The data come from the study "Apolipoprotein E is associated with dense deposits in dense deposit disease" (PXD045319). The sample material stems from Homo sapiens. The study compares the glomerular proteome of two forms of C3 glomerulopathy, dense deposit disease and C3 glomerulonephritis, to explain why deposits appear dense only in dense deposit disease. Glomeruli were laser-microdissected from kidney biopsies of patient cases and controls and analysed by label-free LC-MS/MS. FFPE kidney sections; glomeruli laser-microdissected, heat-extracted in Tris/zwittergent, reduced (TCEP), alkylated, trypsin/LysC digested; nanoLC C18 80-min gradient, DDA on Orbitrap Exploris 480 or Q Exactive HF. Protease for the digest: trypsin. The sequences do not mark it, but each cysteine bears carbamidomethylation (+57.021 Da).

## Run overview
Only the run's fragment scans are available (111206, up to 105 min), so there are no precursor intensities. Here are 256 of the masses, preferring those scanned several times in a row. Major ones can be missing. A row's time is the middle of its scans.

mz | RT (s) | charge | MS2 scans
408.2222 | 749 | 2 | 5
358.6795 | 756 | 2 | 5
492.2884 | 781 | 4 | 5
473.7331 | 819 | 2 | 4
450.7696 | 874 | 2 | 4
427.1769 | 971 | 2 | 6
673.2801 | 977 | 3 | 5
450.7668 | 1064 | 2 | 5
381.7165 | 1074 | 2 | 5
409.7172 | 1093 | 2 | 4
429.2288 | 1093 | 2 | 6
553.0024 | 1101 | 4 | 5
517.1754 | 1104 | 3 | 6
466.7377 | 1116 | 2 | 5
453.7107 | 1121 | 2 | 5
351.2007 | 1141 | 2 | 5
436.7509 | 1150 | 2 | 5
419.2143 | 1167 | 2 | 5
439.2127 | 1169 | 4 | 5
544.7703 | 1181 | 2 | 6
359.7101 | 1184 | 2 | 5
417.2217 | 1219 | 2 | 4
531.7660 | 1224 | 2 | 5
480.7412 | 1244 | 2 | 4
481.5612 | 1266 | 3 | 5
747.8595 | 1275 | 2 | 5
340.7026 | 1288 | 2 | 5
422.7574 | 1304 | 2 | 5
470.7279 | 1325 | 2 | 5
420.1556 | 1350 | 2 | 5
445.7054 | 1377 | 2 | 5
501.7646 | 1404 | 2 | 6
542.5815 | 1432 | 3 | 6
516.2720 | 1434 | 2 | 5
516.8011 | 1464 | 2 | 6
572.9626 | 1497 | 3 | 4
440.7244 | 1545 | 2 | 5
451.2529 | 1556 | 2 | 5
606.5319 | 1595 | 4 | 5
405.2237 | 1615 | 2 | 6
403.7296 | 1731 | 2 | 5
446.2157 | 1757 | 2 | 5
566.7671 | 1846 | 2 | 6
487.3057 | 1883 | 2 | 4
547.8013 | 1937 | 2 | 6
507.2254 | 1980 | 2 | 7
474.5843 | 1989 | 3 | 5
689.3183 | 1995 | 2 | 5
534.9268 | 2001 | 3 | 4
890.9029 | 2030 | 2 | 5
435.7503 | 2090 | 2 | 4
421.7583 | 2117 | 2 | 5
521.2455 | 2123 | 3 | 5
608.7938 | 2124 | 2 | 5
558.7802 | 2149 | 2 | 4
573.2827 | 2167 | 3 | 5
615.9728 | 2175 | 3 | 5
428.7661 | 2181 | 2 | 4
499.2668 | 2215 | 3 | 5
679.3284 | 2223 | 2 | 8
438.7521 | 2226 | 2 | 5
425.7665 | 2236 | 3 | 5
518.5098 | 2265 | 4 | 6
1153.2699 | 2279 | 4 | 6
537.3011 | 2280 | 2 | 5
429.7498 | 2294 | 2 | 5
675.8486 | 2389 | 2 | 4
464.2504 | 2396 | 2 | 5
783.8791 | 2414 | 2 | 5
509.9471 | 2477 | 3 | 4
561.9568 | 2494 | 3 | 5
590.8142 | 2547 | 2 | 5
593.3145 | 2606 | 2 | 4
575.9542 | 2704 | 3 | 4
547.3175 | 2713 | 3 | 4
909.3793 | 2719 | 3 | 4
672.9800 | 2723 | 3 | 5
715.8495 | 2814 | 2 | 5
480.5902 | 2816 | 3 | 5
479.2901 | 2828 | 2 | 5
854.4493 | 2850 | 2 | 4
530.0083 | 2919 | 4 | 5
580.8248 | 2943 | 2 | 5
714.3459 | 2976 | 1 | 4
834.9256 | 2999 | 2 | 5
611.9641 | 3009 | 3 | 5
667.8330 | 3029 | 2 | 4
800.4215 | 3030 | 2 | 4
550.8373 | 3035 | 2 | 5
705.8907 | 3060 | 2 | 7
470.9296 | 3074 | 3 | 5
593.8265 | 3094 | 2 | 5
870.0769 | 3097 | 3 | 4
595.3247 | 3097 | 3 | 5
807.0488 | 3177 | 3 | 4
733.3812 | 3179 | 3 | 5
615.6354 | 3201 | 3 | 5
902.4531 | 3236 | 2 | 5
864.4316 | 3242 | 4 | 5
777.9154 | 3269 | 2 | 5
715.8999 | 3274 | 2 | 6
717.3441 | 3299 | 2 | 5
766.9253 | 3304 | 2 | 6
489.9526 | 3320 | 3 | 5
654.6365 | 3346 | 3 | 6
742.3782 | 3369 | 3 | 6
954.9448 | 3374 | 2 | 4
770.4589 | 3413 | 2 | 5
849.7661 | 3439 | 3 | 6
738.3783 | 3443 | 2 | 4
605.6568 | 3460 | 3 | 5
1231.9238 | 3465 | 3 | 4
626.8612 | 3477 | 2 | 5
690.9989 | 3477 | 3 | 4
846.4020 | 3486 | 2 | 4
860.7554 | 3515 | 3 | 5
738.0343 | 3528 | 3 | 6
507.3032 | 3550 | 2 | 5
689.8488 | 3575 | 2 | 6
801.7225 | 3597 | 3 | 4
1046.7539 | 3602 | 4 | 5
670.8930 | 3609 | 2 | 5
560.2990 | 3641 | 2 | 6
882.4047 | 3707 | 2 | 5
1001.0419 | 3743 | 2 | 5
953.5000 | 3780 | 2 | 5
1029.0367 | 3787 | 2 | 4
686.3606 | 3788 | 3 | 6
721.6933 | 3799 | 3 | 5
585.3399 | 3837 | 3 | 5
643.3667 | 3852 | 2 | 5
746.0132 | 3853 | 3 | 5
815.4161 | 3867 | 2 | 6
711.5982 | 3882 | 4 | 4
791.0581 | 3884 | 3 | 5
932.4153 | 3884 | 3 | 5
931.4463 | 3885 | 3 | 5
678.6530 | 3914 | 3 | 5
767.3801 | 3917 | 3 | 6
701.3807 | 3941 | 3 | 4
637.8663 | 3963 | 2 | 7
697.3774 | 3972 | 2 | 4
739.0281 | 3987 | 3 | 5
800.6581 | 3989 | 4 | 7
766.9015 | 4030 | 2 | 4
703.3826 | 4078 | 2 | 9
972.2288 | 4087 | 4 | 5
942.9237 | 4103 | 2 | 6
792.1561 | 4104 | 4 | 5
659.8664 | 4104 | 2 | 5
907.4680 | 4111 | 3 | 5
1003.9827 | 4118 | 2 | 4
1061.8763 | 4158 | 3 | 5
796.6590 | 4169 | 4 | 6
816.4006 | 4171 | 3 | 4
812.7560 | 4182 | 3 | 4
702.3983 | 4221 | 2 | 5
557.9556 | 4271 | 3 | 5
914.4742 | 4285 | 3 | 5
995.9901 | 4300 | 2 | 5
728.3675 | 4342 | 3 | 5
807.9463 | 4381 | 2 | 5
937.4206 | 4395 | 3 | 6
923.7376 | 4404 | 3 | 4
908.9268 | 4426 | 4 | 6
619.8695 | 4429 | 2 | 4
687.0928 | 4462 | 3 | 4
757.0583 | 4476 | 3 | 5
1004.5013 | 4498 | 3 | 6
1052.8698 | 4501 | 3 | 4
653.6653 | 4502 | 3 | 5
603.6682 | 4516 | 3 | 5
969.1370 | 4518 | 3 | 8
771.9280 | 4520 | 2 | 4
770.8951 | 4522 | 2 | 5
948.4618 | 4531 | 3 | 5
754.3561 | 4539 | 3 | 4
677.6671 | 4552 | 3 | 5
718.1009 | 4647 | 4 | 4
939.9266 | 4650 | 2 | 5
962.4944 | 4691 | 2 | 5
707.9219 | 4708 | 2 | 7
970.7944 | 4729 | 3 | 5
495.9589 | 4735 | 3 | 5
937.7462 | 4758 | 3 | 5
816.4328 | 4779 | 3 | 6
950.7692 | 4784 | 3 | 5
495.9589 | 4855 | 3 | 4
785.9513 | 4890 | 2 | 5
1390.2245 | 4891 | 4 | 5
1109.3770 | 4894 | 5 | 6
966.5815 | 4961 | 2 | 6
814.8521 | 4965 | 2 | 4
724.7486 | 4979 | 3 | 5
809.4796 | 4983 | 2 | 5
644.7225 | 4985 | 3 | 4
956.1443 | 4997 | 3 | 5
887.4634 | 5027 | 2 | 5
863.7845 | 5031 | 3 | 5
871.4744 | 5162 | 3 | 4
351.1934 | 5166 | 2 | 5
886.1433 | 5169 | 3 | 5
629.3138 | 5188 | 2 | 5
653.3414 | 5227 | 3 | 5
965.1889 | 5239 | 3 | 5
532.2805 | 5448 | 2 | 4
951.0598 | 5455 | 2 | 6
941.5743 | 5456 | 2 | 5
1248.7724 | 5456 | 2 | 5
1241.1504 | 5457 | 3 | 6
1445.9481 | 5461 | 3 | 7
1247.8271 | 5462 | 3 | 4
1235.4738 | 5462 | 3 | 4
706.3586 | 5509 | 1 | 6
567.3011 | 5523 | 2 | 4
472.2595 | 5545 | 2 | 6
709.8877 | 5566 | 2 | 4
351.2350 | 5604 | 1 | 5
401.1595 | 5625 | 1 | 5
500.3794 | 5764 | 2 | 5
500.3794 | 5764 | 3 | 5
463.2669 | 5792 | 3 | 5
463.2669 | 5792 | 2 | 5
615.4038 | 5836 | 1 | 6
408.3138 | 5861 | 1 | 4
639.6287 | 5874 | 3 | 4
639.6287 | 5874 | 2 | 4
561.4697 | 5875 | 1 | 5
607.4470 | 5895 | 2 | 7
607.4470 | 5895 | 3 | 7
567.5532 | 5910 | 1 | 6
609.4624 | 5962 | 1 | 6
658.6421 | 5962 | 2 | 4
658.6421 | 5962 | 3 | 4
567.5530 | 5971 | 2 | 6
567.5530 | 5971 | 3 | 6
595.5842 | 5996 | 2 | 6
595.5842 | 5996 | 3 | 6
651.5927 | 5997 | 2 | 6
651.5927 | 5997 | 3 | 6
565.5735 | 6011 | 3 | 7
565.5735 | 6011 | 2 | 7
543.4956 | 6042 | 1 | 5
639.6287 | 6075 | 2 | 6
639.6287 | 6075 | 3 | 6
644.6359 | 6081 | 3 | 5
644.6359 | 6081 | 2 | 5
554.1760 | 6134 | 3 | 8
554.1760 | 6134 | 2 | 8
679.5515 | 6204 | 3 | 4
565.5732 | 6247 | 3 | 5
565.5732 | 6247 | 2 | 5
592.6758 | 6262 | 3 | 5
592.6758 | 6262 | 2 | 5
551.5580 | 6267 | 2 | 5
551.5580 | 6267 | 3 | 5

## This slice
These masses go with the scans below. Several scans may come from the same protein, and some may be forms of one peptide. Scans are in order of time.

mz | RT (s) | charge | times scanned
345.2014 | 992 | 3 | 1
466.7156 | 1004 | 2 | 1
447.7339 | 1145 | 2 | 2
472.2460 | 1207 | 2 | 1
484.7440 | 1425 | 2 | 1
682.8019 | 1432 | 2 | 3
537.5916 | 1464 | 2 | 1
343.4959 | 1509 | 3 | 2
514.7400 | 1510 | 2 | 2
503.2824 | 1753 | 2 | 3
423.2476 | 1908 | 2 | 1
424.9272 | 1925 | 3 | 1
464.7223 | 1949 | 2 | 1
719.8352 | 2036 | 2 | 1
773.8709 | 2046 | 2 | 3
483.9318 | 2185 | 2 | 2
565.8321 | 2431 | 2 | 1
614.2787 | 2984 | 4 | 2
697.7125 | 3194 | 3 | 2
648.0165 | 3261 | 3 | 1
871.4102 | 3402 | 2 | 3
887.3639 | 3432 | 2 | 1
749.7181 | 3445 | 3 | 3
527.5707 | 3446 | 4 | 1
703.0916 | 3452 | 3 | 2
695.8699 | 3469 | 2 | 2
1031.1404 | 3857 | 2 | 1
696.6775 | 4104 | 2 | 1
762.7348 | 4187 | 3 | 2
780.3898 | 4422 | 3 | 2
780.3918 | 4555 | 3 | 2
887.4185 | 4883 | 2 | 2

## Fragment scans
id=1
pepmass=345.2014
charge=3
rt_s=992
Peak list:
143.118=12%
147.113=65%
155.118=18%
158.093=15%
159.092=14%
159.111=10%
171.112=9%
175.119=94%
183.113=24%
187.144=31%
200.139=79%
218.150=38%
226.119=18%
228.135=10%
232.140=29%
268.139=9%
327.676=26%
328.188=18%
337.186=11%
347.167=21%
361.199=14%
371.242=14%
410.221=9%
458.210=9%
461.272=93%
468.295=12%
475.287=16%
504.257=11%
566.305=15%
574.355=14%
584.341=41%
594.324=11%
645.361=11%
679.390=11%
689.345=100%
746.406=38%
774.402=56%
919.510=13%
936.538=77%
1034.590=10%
Sequences that fit: {"RRNFAELK": 0.90}
Annotated peaks:
y1 147.113
y6++ 361.199
b5 645.361
b6 774.402
b3-NH3 410.221
a6 746.406

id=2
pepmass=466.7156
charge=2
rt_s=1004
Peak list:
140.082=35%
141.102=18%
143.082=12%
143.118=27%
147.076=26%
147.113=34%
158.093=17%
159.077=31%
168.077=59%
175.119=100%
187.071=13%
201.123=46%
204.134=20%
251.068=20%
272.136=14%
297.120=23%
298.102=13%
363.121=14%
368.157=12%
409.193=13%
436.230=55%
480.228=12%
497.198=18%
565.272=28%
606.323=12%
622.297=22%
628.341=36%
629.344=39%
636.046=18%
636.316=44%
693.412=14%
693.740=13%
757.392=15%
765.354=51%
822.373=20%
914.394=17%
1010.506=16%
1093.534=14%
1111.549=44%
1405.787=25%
Sequences that fit: unassigned

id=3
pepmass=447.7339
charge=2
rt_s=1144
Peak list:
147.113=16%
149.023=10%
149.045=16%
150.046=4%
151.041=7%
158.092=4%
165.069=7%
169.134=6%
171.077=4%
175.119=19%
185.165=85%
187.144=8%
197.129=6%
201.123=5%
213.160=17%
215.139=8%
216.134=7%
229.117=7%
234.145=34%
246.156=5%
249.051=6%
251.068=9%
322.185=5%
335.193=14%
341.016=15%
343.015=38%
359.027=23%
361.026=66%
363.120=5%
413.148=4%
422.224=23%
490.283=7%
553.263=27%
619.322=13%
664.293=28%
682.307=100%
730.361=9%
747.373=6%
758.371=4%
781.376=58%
Sequences that fit: {"IVEMSTSK": 0.99}
Annotated peaks:
y1 147.113
y2 234.145
y3 335.193
y4 422.224
y5 553.263
y6 682.307
y7 781.376
b2 213.160
y2-H2O 216.134
y6-H2O 664.293
a2 185.165
internal VE-CO 201.123
internal VE 229.117

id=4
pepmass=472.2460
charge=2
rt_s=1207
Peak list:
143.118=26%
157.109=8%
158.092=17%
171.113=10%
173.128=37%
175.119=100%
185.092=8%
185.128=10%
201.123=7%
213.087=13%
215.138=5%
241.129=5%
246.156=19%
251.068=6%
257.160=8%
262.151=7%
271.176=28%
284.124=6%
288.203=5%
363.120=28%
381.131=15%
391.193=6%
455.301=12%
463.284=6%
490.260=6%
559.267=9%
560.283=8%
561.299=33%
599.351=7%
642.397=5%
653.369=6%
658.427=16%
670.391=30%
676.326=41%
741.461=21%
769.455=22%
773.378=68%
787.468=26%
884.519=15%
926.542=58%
Sequences that fit: {"AVPDAVESR": 0.99}
Annotated peaks:
y1 175.119
y2 262.151
y3 391.193
y4 490.260
y5 561.299
y6 676.326
y7 773.378
b2 171.113
y1-H2O 157.109
y1-NH3 158.092
a2 143.118
internal PD-CO 185.092
internal PD 213.087
internal PDA 284.124

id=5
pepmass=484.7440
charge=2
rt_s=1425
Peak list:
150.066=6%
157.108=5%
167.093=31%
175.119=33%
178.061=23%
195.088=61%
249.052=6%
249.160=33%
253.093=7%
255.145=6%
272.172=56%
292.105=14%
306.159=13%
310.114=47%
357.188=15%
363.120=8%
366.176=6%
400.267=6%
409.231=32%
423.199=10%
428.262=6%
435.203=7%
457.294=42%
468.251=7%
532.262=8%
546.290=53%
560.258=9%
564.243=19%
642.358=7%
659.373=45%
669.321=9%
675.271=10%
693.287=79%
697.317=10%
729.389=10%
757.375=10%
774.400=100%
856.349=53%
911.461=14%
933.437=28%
Sequences that fit: {"LHHGHDPR": 0.75, "LHHGDHPR": 0.10}
Annotated peaks, assuming the first:
y1 175.119
y2 272.172
b6 697.317
y1-H2O 157.108
y2-NH3 255.145
y5-NH3 564.243
a6 669.321

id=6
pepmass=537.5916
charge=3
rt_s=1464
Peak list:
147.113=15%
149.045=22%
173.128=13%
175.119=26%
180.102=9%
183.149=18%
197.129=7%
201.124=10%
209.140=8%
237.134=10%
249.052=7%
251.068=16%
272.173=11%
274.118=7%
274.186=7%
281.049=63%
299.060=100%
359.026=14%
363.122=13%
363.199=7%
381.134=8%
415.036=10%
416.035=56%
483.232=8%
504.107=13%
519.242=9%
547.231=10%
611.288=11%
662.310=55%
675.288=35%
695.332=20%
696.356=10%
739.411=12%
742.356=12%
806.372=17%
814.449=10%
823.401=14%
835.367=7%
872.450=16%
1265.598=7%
Sequences that fit: {"RM(ox)QDQLQAQDFSK": 0.90}
Annotated peaks:
y1 147.113
y6 695.332
y7 823.401
b4 547.231
b4++ 274.118
b5 675.288
y3-H2O 363.199
y7-NH3 806.372
b4-CH4SO 483.232
b5-CH4SO 611.288

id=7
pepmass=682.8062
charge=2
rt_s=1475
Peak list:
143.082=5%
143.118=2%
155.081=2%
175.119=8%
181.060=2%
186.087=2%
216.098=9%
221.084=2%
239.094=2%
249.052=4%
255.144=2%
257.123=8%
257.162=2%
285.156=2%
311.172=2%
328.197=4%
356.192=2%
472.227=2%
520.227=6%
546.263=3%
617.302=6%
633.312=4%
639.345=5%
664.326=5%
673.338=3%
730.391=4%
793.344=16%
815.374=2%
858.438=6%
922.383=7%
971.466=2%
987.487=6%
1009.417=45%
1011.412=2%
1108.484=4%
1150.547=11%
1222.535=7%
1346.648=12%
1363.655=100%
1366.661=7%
Sequences that fit: {"AAGGVSECICNAR": 0.99}
Annotated peaks:
y1 175.119
y4 520.227
y5 633.312
y6 793.344
y7 922.383
y8 1009.417
y9 1108.484
y11 1222.535
b2 143.082
b4 257.123
b5 356.192
a5 328.197
internal AGG 186.087
internal AGGV 285.156

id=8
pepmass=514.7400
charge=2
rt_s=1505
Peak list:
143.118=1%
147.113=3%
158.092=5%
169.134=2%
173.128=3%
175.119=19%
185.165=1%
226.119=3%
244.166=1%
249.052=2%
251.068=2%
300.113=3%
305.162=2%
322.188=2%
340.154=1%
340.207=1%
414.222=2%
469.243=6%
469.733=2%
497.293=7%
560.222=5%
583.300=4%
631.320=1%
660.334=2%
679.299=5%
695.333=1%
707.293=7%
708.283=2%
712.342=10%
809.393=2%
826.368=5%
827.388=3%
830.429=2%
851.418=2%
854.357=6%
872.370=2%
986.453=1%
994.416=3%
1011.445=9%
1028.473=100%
Sequences that fit: {"CRENFFR": 0.99}
Annotated peaks:
y1 175.119
y2 322.188
y4 583.300
y5 712.342
b4 560.222
b5 707.293
b6 854.357
y1-NH3 158.092
y2-NH3 305.162
y6-NH3 851.418
b2-NH3 300.113
a5 679.299
a6 826.368
parent 1028.473

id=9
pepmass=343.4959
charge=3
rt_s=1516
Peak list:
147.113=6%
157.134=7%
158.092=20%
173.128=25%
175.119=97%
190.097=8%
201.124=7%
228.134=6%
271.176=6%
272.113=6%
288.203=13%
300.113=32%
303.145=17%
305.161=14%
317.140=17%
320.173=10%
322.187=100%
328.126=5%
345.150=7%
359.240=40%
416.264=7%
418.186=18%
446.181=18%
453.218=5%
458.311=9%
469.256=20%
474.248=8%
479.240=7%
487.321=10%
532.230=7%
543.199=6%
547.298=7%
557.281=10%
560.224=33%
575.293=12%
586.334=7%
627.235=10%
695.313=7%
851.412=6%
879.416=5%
Same neutral mass as scan 8, in a different charge state and at about the same time. Recurring here: that scan's b4, y1 and y2.
Sequences that fit: {"CRENFFR": 0.99}
Annotated peaks:
y1 175.119
y2 322.187
y3 469.256
b2 317.140
b3 446.181
b4 560.224
y1-NH3 158.092
y2-NH3 305.161
y5-NH3 695.313
y6-NH3 851.412
b2-NH3 300.113
b4-NH3 543.199
a3 418.186
a4 532.230

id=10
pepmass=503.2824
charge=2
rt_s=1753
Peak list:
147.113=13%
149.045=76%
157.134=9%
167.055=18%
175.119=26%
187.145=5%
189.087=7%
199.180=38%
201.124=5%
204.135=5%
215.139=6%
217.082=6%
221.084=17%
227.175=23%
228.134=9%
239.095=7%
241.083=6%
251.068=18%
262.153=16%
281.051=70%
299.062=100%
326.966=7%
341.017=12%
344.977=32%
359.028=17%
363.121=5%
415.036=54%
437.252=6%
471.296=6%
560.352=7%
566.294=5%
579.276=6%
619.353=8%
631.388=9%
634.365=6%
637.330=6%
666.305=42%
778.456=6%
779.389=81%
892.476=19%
Sequences that fit: {"ILLSSTESR": 0.99}
Annotated peaks:
y1 175.119
y2 262.153
y5 579.276
y6 666.305
y7 779.389
y8 892.476
b2 227.175
a2 199.180

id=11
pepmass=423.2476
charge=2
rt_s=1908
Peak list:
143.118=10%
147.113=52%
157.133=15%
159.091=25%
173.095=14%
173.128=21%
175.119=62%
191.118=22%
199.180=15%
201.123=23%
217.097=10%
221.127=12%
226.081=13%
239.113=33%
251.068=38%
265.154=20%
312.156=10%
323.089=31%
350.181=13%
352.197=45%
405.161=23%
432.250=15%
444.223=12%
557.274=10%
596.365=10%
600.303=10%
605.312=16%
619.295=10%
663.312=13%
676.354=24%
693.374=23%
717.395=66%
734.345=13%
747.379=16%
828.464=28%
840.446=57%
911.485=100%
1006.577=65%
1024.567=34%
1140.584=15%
Sequences that fit: {"KGLDWVK": 0.90}
Annotated peaks:
y1 147.113
y6 717.395
b5 600.303
imm. W 159.091

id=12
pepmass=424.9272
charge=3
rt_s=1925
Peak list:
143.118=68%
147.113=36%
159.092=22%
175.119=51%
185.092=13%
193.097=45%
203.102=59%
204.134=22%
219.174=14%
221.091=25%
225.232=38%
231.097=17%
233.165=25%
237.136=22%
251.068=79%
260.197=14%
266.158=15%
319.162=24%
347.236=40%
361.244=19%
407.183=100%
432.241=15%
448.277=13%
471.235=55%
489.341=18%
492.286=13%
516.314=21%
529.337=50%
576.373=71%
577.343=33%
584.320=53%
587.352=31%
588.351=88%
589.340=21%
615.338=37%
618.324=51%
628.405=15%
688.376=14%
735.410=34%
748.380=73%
Sequences that fit: {"VHAYIISSLK(me)K": 0.75, "VHAYIISSLKK(me)": 0.10}
Annotated peaks, assuming the first:
y1 147.113
y4 489.341
y5 576.373
y10++ 587.352
b2 237.136
b4 471.235
b5 584.320

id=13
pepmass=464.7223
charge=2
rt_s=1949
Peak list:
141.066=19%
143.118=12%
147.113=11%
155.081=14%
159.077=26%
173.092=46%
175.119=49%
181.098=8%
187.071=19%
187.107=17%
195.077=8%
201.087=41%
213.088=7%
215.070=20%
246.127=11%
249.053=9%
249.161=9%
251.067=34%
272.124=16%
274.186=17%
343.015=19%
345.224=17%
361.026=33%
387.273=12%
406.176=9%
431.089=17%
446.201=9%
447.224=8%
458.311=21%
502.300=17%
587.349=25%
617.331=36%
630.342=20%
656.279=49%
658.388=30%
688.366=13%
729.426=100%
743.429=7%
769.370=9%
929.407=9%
Sequences that fit: {"(pyro)-QEADDIVR": 0.99}
Annotated peaks:
y1 175.119
y2 274.186
y3 387.273
y4 502.300
y5 617.331
y6 688.366
a2 213.088

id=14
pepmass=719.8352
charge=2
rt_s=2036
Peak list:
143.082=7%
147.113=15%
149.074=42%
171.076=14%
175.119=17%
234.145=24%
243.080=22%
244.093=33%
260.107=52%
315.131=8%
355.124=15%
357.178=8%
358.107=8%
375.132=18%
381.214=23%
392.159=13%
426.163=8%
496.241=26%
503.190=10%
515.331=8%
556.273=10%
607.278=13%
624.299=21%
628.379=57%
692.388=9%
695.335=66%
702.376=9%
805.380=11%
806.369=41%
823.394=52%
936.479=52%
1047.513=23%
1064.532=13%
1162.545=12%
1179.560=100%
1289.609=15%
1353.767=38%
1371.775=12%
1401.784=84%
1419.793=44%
Against scan 6, the neutral mass is about 172.10 Da lighter. Shared peaks include scan 6's y1, y6 and y7. Shifted by that mass: that scan's b4 to 375.132 (b3 here), b5 to 503.190 (b4 here).
Sequences that fit: {"MQDQLQAQDFSK": 0.99}
Annotated peaks:
y1 147.113
y2 234.145
y3 381.214
y4 496.241
y5 624.299
y6 695.335
y7 823.394
y8 936.479
y9 1064.532
y10 1179.560
b2 260.107
b3 375.132
b4 503.190
y5-NH3 607.278
y7-H2O 805.380
y7-NH3 806.369
y9-NH3 1047.513
y10-NH3 1162.545
y11-H2O 1289.609
b2-NH3 243.080
b3-NH3 358.107
internal QD 244.093
internal AQD 315.131
internal DQL 357.178

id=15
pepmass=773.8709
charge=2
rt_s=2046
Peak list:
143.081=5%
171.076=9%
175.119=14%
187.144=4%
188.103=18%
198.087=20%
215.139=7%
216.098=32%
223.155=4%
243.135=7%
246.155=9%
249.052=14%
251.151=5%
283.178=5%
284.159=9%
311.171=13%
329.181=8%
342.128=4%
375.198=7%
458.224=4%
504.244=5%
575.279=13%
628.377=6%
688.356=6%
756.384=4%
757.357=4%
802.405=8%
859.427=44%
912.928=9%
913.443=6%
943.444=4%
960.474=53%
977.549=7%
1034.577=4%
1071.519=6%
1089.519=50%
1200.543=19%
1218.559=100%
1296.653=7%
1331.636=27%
Sequences that fit: {"NTIEETGNLAEQ(deam)AR": 0.99}
Annotated peaks:
y1 175.119
y2 246.155
y3 375.198
y4 504.244
y5 575.279
y6 688.356
y7 802.405
y8 859.427
y9 960.474
y10 1089.519
y11 1218.559
y12 1331.636
b2 216.098
b3 329.181
b4 458.224
y9-NH3 943.444
y11-H2O 1200.543
b2-H2O 198.087
b3-H2O 311.171
a2 188.103
internal TI-CO 187.144
internal TI 215.139
internal IE 243.135

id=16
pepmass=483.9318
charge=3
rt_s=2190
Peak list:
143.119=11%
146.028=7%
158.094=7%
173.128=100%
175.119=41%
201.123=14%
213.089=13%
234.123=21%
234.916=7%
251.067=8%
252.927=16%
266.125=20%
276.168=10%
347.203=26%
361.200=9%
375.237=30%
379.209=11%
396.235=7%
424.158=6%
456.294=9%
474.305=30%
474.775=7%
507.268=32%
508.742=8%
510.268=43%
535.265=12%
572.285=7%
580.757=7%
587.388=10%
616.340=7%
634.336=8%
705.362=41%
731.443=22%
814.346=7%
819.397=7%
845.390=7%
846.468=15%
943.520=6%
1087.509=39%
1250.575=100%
Sequences that fit: {"HQLQPDGSLVISR": 0.99}
Annotated peaks:
y1 175.119
y3 375.237
y4 474.305
y5 587.388
y7 731.443
y8 846.468
y9 943.520
b2 266.125
b3 379.209
b4 507.268
y1-NH3 158.094
y4-H2O 456.294
b3-H2O 361.200
b8-H2O 845.390

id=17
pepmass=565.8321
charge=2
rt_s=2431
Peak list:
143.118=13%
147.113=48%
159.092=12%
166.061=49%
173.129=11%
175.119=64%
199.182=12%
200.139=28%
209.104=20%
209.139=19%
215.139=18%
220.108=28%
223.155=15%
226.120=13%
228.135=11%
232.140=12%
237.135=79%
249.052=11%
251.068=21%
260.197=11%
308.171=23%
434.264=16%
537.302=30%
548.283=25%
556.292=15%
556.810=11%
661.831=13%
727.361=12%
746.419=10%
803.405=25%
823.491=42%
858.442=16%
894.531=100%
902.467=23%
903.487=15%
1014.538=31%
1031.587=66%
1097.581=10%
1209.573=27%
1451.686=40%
Sequences that fit: {"VHAYIISSLK": 0.99}
Annotated peaks:
y1 147.113
y2 260.197
y4 434.264
y7 823.491
y8 894.531
y9 1031.587
b2 237.135
b3 308.171
a2 209.139

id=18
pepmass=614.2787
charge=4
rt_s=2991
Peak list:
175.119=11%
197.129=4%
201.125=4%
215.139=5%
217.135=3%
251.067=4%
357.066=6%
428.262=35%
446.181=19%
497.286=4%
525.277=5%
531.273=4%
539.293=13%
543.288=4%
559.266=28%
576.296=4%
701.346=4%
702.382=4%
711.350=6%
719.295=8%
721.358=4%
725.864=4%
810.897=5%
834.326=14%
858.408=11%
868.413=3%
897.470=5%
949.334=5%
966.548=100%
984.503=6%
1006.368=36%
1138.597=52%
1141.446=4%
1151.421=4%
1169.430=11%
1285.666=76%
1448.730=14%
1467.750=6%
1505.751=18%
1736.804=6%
Sequences that fit: {"RCELCDDGYFGDPLGRN(deam)GPVR": 0.99}
Annotated peaks:
y1 175.119
y4 428.262
y5 543.288
y9 966.548
y11 1138.597
y12 1285.666
y13 1448.730
y14 1505.751
y15++ 810.897
y16++ 868.413
b3 446.181
b4 559.266
b5 719.295
b6 834.326
b8 1006.368
b9 1169.430
b9-H2O 1151.421
a4 531.273
a9 1141.446
internal PV 197.129
internal PLGRN(deam) 539.293

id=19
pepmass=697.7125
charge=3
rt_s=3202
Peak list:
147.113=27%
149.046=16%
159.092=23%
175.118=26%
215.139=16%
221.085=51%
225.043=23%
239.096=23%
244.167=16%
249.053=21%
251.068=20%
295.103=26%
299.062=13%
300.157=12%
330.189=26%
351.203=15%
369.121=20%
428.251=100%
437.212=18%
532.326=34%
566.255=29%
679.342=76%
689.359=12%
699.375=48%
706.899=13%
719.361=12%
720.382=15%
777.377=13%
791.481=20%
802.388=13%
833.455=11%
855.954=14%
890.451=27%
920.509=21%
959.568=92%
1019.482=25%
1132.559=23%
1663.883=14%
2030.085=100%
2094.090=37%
Sequences that fit: {"LEGHELPNELPAHLLPPSK": 0.99}
Annotated peaks:
y1 147.113
y4 428.251
y7 791.481
y9 959.568
y13++ 706.899
b3 300.157
b4 437.212
b5 566.255
b6 679.342
b9 1019.482
b10 1132.559
b13++ 719.361
b15 1663.883
a2 215.139
internal PAHLL 532.326

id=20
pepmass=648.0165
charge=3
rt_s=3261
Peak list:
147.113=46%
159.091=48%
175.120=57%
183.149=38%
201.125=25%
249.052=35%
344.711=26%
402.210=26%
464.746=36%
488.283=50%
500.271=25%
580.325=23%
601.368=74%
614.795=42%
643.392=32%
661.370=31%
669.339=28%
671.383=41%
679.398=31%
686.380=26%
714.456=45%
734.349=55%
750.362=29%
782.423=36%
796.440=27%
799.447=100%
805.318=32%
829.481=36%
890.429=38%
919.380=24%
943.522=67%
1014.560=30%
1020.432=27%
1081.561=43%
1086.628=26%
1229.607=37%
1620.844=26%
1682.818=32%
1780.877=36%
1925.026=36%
Sequences that fit: {"KGRDTLQEANDILNNLK": 0.99}
Annotated peaks:
y1 147.113
y4 488.283
y5 601.368
y6 714.456
y7 829.481
y8 943.522
y9 1014.560
b6 671.383
b7 799.447
b8++ 464.746
b9++ 500.271
b11++ 614.795
b15 1682.818
b7-NH3 782.423
a6 643.392

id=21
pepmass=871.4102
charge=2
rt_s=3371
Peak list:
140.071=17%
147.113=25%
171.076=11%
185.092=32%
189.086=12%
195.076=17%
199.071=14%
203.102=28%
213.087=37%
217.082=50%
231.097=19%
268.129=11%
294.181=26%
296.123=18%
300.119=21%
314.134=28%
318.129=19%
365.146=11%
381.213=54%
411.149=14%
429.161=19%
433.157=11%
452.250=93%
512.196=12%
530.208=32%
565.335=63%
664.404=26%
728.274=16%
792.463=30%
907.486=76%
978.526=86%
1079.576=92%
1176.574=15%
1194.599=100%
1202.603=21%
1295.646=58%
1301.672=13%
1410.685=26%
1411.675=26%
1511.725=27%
Sequences that fit: {"ETTDTDTADQVIASFK": 0.99}
Annotated peaks:
y1 147.113
y2 294.181
y3 381.213
y4 452.250
y5 565.335
y6 664.404
y7 792.463
y8 907.486
y9 978.526
y10 1079.576
y11 1194.599
y12 1295.646
y13 1410.685
y14 1511.725
b2 231.097
b2-H2O 213.087
b3-H2O 314.134
b4-H2O 429.161
b5-H2O 530.208
a2 203.102
internal TD-CO 189.086
internal TD-H2O 199.071
internal TD 217.082
internal TTD-H2O 300.119
internal TTD 318.129
internal TDTD 433.157

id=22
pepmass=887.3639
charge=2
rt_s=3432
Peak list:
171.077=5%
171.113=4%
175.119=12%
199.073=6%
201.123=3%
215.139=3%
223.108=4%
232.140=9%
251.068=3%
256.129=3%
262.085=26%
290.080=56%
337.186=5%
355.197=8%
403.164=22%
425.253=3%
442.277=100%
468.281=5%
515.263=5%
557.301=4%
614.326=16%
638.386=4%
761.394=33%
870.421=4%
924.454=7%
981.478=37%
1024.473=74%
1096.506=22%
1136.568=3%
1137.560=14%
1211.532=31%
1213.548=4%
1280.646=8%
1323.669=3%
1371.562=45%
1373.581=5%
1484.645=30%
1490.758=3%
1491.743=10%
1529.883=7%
Sequences that fit: {"CELCDDGYFGDPLGR": 0.99}
Annotated peaks:
y1 175.119
y2 232.140
y4 442.277
y5 557.301
y6 614.326
y7 761.394
y8 924.454
y9 981.478
y10 1096.506
y11 1211.532
y12 1371.562
y13 1484.645
b2 290.080
b3 403.164
y4-NH3 425.253
a2 262.085
internal LG 171.113

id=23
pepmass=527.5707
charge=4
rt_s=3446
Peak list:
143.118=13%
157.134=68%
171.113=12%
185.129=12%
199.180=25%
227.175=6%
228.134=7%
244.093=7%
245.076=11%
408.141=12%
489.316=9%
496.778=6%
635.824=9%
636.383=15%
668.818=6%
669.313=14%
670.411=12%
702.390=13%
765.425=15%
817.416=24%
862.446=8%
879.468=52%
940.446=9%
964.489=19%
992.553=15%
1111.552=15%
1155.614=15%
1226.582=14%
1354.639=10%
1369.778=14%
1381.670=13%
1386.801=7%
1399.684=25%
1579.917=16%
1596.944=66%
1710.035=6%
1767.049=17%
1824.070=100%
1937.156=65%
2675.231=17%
Sequences that fit: {"VALGGLPLPLARPRPGAAPGAR": 0.90}
Annotated peaks:
y14 1386.801
y16 1596.944
y17 1710.035
y18 1767.049
y19 1824.070
y20 1937.156
b2 171.113
y14-NH3 1369.778
y16-NH3 1579.917
a2 143.118
internal LGG 228.134

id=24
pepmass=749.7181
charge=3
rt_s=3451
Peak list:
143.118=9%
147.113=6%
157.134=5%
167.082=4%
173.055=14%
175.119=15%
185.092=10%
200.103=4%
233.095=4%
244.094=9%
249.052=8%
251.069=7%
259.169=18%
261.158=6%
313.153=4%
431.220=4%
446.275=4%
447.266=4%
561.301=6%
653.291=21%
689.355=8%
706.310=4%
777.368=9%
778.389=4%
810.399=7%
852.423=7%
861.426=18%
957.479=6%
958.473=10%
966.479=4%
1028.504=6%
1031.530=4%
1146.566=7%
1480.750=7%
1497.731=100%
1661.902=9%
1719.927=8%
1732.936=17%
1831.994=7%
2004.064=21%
Sequences that fit: {"DGAGDVAFVK(me)HSTIFENLANK": 0.30}
Annotated peaks:
y1 147.113
y2 261.158
y14 1661.902
y15 1732.936
y16 1831.994
y18 2004.064
b2 173.055
b3 244.094
b18++ 958.473
b10-NH3 957.479

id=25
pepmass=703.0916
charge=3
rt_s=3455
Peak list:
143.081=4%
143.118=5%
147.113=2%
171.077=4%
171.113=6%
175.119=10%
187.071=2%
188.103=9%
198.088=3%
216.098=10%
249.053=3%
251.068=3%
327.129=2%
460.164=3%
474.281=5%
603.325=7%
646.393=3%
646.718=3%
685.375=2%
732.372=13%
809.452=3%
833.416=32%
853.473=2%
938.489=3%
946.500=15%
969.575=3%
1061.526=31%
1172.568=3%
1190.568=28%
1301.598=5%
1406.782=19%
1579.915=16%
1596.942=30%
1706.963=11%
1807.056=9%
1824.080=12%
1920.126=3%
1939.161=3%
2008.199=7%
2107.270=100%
Same neutral mass as scan 23, at another charge and at about the same time. Shared peaks include that scan's b2, y16 and y19.
Sequences that fit: {"VALGGLPLPLARPRPGAAPGAR": 0.60}
Annotated peaks:
y1 175.119
y16 1596.942
y19 1824.080
y20+++ 646.393
y21 2008.199
b2 171.113
y16-NH3 1579.915
y19-NH3 1807.056
y20-NH3 1920.126
a2 143.118
parent 2107.270
Likely also present: NTEDLTEEWLR [z=2] - b2 216.098, y3 474.281, y4 603.325, y5 732.372, y6 833.416, y7 946.500, y8 1061.526, y9 1190.568

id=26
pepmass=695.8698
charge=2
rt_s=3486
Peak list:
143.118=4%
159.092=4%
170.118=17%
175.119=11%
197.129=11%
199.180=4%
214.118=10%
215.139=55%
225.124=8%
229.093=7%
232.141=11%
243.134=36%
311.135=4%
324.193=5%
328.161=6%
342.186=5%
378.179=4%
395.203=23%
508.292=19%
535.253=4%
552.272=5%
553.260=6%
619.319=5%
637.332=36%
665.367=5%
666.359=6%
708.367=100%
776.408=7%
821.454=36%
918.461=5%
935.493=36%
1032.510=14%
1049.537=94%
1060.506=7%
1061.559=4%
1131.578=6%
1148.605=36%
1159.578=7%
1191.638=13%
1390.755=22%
Sequences that fit: {"ELVNNLAEIYGR": 0.99}
Annotated peaks:
y1 175.119
y2 232.141
y3 395.203
y4 508.292
y5 637.332
y6 708.367
y7 821.454
y8 935.493
y9 1049.537
y10 1148.605
b2 243.134
y3-NH3 378.179
y5-H2O 619.319
y8-NH3 918.461
y9-NH3 1032.510
y10-NH3 1131.578
b2-H2O 225.124
b3-H2O 324.193
b5-H2O 552.272
b5-NH3 553.260
b6-H2O 665.367
a2 215.139
internal VN 214.118
internal NN 229.093
internal VNN 328.161

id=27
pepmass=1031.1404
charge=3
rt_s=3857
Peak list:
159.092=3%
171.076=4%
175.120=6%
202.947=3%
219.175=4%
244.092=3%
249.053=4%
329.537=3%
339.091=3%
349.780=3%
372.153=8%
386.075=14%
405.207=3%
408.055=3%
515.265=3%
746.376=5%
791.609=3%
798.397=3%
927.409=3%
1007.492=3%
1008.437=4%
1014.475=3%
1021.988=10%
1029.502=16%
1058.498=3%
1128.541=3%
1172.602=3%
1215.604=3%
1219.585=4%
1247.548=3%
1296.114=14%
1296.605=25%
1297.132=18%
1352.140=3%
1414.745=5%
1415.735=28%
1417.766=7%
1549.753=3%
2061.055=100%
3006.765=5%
Sequences that fit: {"QDQQPGPGEAPHTQAFGEWPWGQELGSR selected as M+1": 0.85}
Annotated peaks:
y1 175.120
y7 746.376
y9 1029.502
y9++ 515.265
y10 1215.604
y24++ 1296.114
b2 244.092
b3 372.153
b10 1008.437
imm. W 159.092
y24++ 13C 1296.605

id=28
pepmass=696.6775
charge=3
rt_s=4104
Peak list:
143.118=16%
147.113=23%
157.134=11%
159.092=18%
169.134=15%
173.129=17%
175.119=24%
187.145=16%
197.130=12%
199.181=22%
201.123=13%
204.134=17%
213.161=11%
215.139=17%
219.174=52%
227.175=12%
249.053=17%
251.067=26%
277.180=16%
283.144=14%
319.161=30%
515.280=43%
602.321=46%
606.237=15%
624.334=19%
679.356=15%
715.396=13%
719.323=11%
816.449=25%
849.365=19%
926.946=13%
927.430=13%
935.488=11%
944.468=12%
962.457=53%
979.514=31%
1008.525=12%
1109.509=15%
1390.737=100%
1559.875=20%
Sequences that fit: {"DKPTYDEIFYTLSPVN(deam)GK": 0.99}
Annotated peaks:
y1 147.113
y2 204.134
y3 319.161
y5 515.280
y6 602.321
y7 715.396
y8 816.449
y9 979.514
b7 849.365
b8 962.457
b9 1109.509
internal PTYDEI 719.323

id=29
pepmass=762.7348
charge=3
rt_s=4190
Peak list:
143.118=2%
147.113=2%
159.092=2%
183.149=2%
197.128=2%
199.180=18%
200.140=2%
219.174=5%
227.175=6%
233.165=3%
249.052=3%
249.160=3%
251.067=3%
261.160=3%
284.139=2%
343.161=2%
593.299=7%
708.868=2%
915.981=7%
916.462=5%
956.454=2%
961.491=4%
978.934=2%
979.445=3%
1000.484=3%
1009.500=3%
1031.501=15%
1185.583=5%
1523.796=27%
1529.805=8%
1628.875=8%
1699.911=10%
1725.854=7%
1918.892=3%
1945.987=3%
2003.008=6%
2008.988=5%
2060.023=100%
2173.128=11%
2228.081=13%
Sequences that fit: {"IIGGDMAVLSEAELSRFPQPR": 0.90}
Annotated peaks:
y12++ 708.868
y13 1529.805
y14 1628.875
y15 1699.911
y16++ 915.981
y17 1945.987
y18 2003.008
y19 2060.023
y20 2173.128
b2 227.175
a2 199.180
internal IGGD 343.161

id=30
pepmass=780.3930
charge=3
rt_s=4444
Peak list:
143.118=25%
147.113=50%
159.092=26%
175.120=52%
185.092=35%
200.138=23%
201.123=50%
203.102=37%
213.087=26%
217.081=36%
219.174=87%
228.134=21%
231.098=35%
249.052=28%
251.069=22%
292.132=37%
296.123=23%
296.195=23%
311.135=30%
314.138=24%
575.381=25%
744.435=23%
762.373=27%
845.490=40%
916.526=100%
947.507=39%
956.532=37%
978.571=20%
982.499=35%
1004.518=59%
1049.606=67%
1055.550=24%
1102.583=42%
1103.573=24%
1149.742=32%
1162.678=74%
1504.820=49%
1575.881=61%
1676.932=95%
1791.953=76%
Sequences that fit: no reliable match

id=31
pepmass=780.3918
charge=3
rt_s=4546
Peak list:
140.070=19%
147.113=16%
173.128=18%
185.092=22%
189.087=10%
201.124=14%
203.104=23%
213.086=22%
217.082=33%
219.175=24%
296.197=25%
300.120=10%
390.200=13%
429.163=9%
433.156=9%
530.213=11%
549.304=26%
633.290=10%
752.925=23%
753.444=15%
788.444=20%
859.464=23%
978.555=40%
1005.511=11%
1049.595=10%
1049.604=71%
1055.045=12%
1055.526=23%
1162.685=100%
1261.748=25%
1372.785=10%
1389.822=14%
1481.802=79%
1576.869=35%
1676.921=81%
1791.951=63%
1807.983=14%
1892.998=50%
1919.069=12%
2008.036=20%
Compared with scan 21, the neutral mass is about 597.35 Da heavier. Shared peaks include that scan's y1. Shifted by that mass: that scan's y3 to 978.555 (y9 here), y4 to 1049.595 (y10 here), y5 to 1162.685 (y11 here), y6 to 1261.748 (y12 here), y7 to 1389.822 (y13 here).
Sequences that fit: {"ETTDTDTADQVIASFK(me)VLAGDK": 0.85}
Annotated peaks:
y1 147.113
y4 390.200
y9 978.555
y10 1049.595
y11 1162.685
y12 1261.748
y13 1389.822
y14++ 752.925
y15++ 788.444
y16 1676.921
y17 1791.951
y18 1892.998
y19 2008.036
y20++ 1055.045
y13-NH3 1372.785
b2-H2O 213.086
b4-H2O 429.163
b5-H2O 530.213
a2 203.104
internal TD-CO 189.087
internal TD 217.082
internal TDTD 433.156

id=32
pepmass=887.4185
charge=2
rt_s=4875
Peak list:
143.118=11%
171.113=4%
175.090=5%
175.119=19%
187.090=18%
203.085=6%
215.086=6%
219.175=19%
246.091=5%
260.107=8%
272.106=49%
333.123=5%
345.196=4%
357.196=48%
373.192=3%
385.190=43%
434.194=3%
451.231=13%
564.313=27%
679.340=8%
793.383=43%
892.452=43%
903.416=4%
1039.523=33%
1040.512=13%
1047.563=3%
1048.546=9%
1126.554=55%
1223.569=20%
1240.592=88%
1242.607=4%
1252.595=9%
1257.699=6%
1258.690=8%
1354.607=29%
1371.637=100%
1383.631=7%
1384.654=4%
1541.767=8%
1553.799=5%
Sequences that fit: {"AMGIM(ox)NSFLNDIFER": 0.99}
Annotated peaks:
y1 175.119
y3 451.231
y4 564.313
y5 679.340
y6 793.383
b2 203.085
b3 260.107
b4 373.192
y11-H2O 1383.631
a2 175.090
a4 345.196

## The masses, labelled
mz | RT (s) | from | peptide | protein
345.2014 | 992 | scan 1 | RRNFAELK | RPL7
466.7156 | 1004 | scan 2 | unlabelled | -
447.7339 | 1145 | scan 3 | IVEMSTSK | EIF5A (or a close relative)
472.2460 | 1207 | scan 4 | AVPDAVESR | PECAM1
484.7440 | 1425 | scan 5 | LHHGHDPR (uncertain) | PRRC2A, if the peptide is right
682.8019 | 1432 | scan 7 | AAGGVSECICNAR | CRB2
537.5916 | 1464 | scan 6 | RM(ox)QDQLQAQDFSK | EHD3
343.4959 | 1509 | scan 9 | CRENFFR | LAMC1
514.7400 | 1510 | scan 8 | CRENFFR | LAMC1
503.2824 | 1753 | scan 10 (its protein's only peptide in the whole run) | ILLSSTESR | PPP1R21 (rests on one peptide)
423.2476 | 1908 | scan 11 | KGLDWVK | APEX1
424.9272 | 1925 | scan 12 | VHAYIISSLK(me)K (site uncertain) | EHD3 (or a close relative)
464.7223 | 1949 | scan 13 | (pyro)-QEADDIVR | LAMC1
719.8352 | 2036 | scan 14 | MQDQLQAQDFSK | EHD3
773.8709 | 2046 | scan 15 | NTIEETGNLAEQ(deam)AR | LAMC1
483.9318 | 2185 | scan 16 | HQLQPDGSLVISR | PAPLN
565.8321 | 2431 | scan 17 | VHAYIISSLK | EHD3 (or a close relative)
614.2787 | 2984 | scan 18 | RCELCDDGYFGDPLGRN(deam)GPVR | LAMC1
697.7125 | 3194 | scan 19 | LEGHELPNELPAHLLPPSK | EHD3
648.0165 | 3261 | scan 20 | KGRDTLQEANDILNNLK | LAMC1
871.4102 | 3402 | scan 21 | ETTDTDTADQVIASFK | ACTN4
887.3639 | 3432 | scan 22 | CELCDDGYFGDPLGR | LAMC1
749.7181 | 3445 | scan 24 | DGAGDVAFVK(me)HSTIFENLANK (only a guess) | TF, if the peptide is right
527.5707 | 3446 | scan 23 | VALGGLPLPLARPRPGAAPGAR | CRB2
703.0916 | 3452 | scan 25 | VALGGLPLPLARPRPGAAPGAR (uncertain) | CRB2, if the peptide is right
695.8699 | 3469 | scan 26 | ELVNNLAEIYGR | EHD3
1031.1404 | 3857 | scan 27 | QDQQPGPGEAPHTQAFGEWPWGQELGSR selected as M+1 | PAPLN
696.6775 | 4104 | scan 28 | DKPTYDEIFYTLSPVN(deam)GK | EHD1
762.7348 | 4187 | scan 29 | IIGGDMAVLSEAELSRFPQPR | PAPLN
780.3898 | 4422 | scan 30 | unlabelled | -
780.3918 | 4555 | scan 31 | ETTDTDTADQVIASFK(me)VLAGDK | ACTN4
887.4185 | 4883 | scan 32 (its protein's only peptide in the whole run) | AMGIM(ox)NSFLNDIFER | H2BC20P (or a close relative) (rests on one peptide)

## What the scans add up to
- Scans 6, 12, 14, 17, 19 and 26: 6 peptides of EH domain-containing protein 3 (EHD3, Q9NZN3). These scans cover residues 306-316, 330-341, 358-370 and 512-530 of its 535 residues. 2 of the peptides could also come from a close relative.
- Scans 7 and 23: 2 peptides of Protein crumbs homolog 2 (CRB2, Q5IJ48). These scans cover residues 1017-1038 and 1190-1202 of its 1285 residues. Scan 25 may belong here too.
- Scans 8, 9, 13, 15, 18, 20 and 22: 6 peptides of Laminin subunit gamma-1 (LAMC1, P11047). These scans cover residues 382-388, 803-823, 1122-1135, 1192-1199 and 1355-1371 of its 1609 residues.
- Scans 16, 27 and 29: 3 peptides of Papilin (PAPLN, O95428). These scans cover residues 860-887, 994-1014 and 1089-1101 of its 1278 residues.
- Scans 21 and 31: 2 peptides of Alpha-actinin-4 (ACTN4, O43707). These scans cover residues 838-859 of its 911 residues.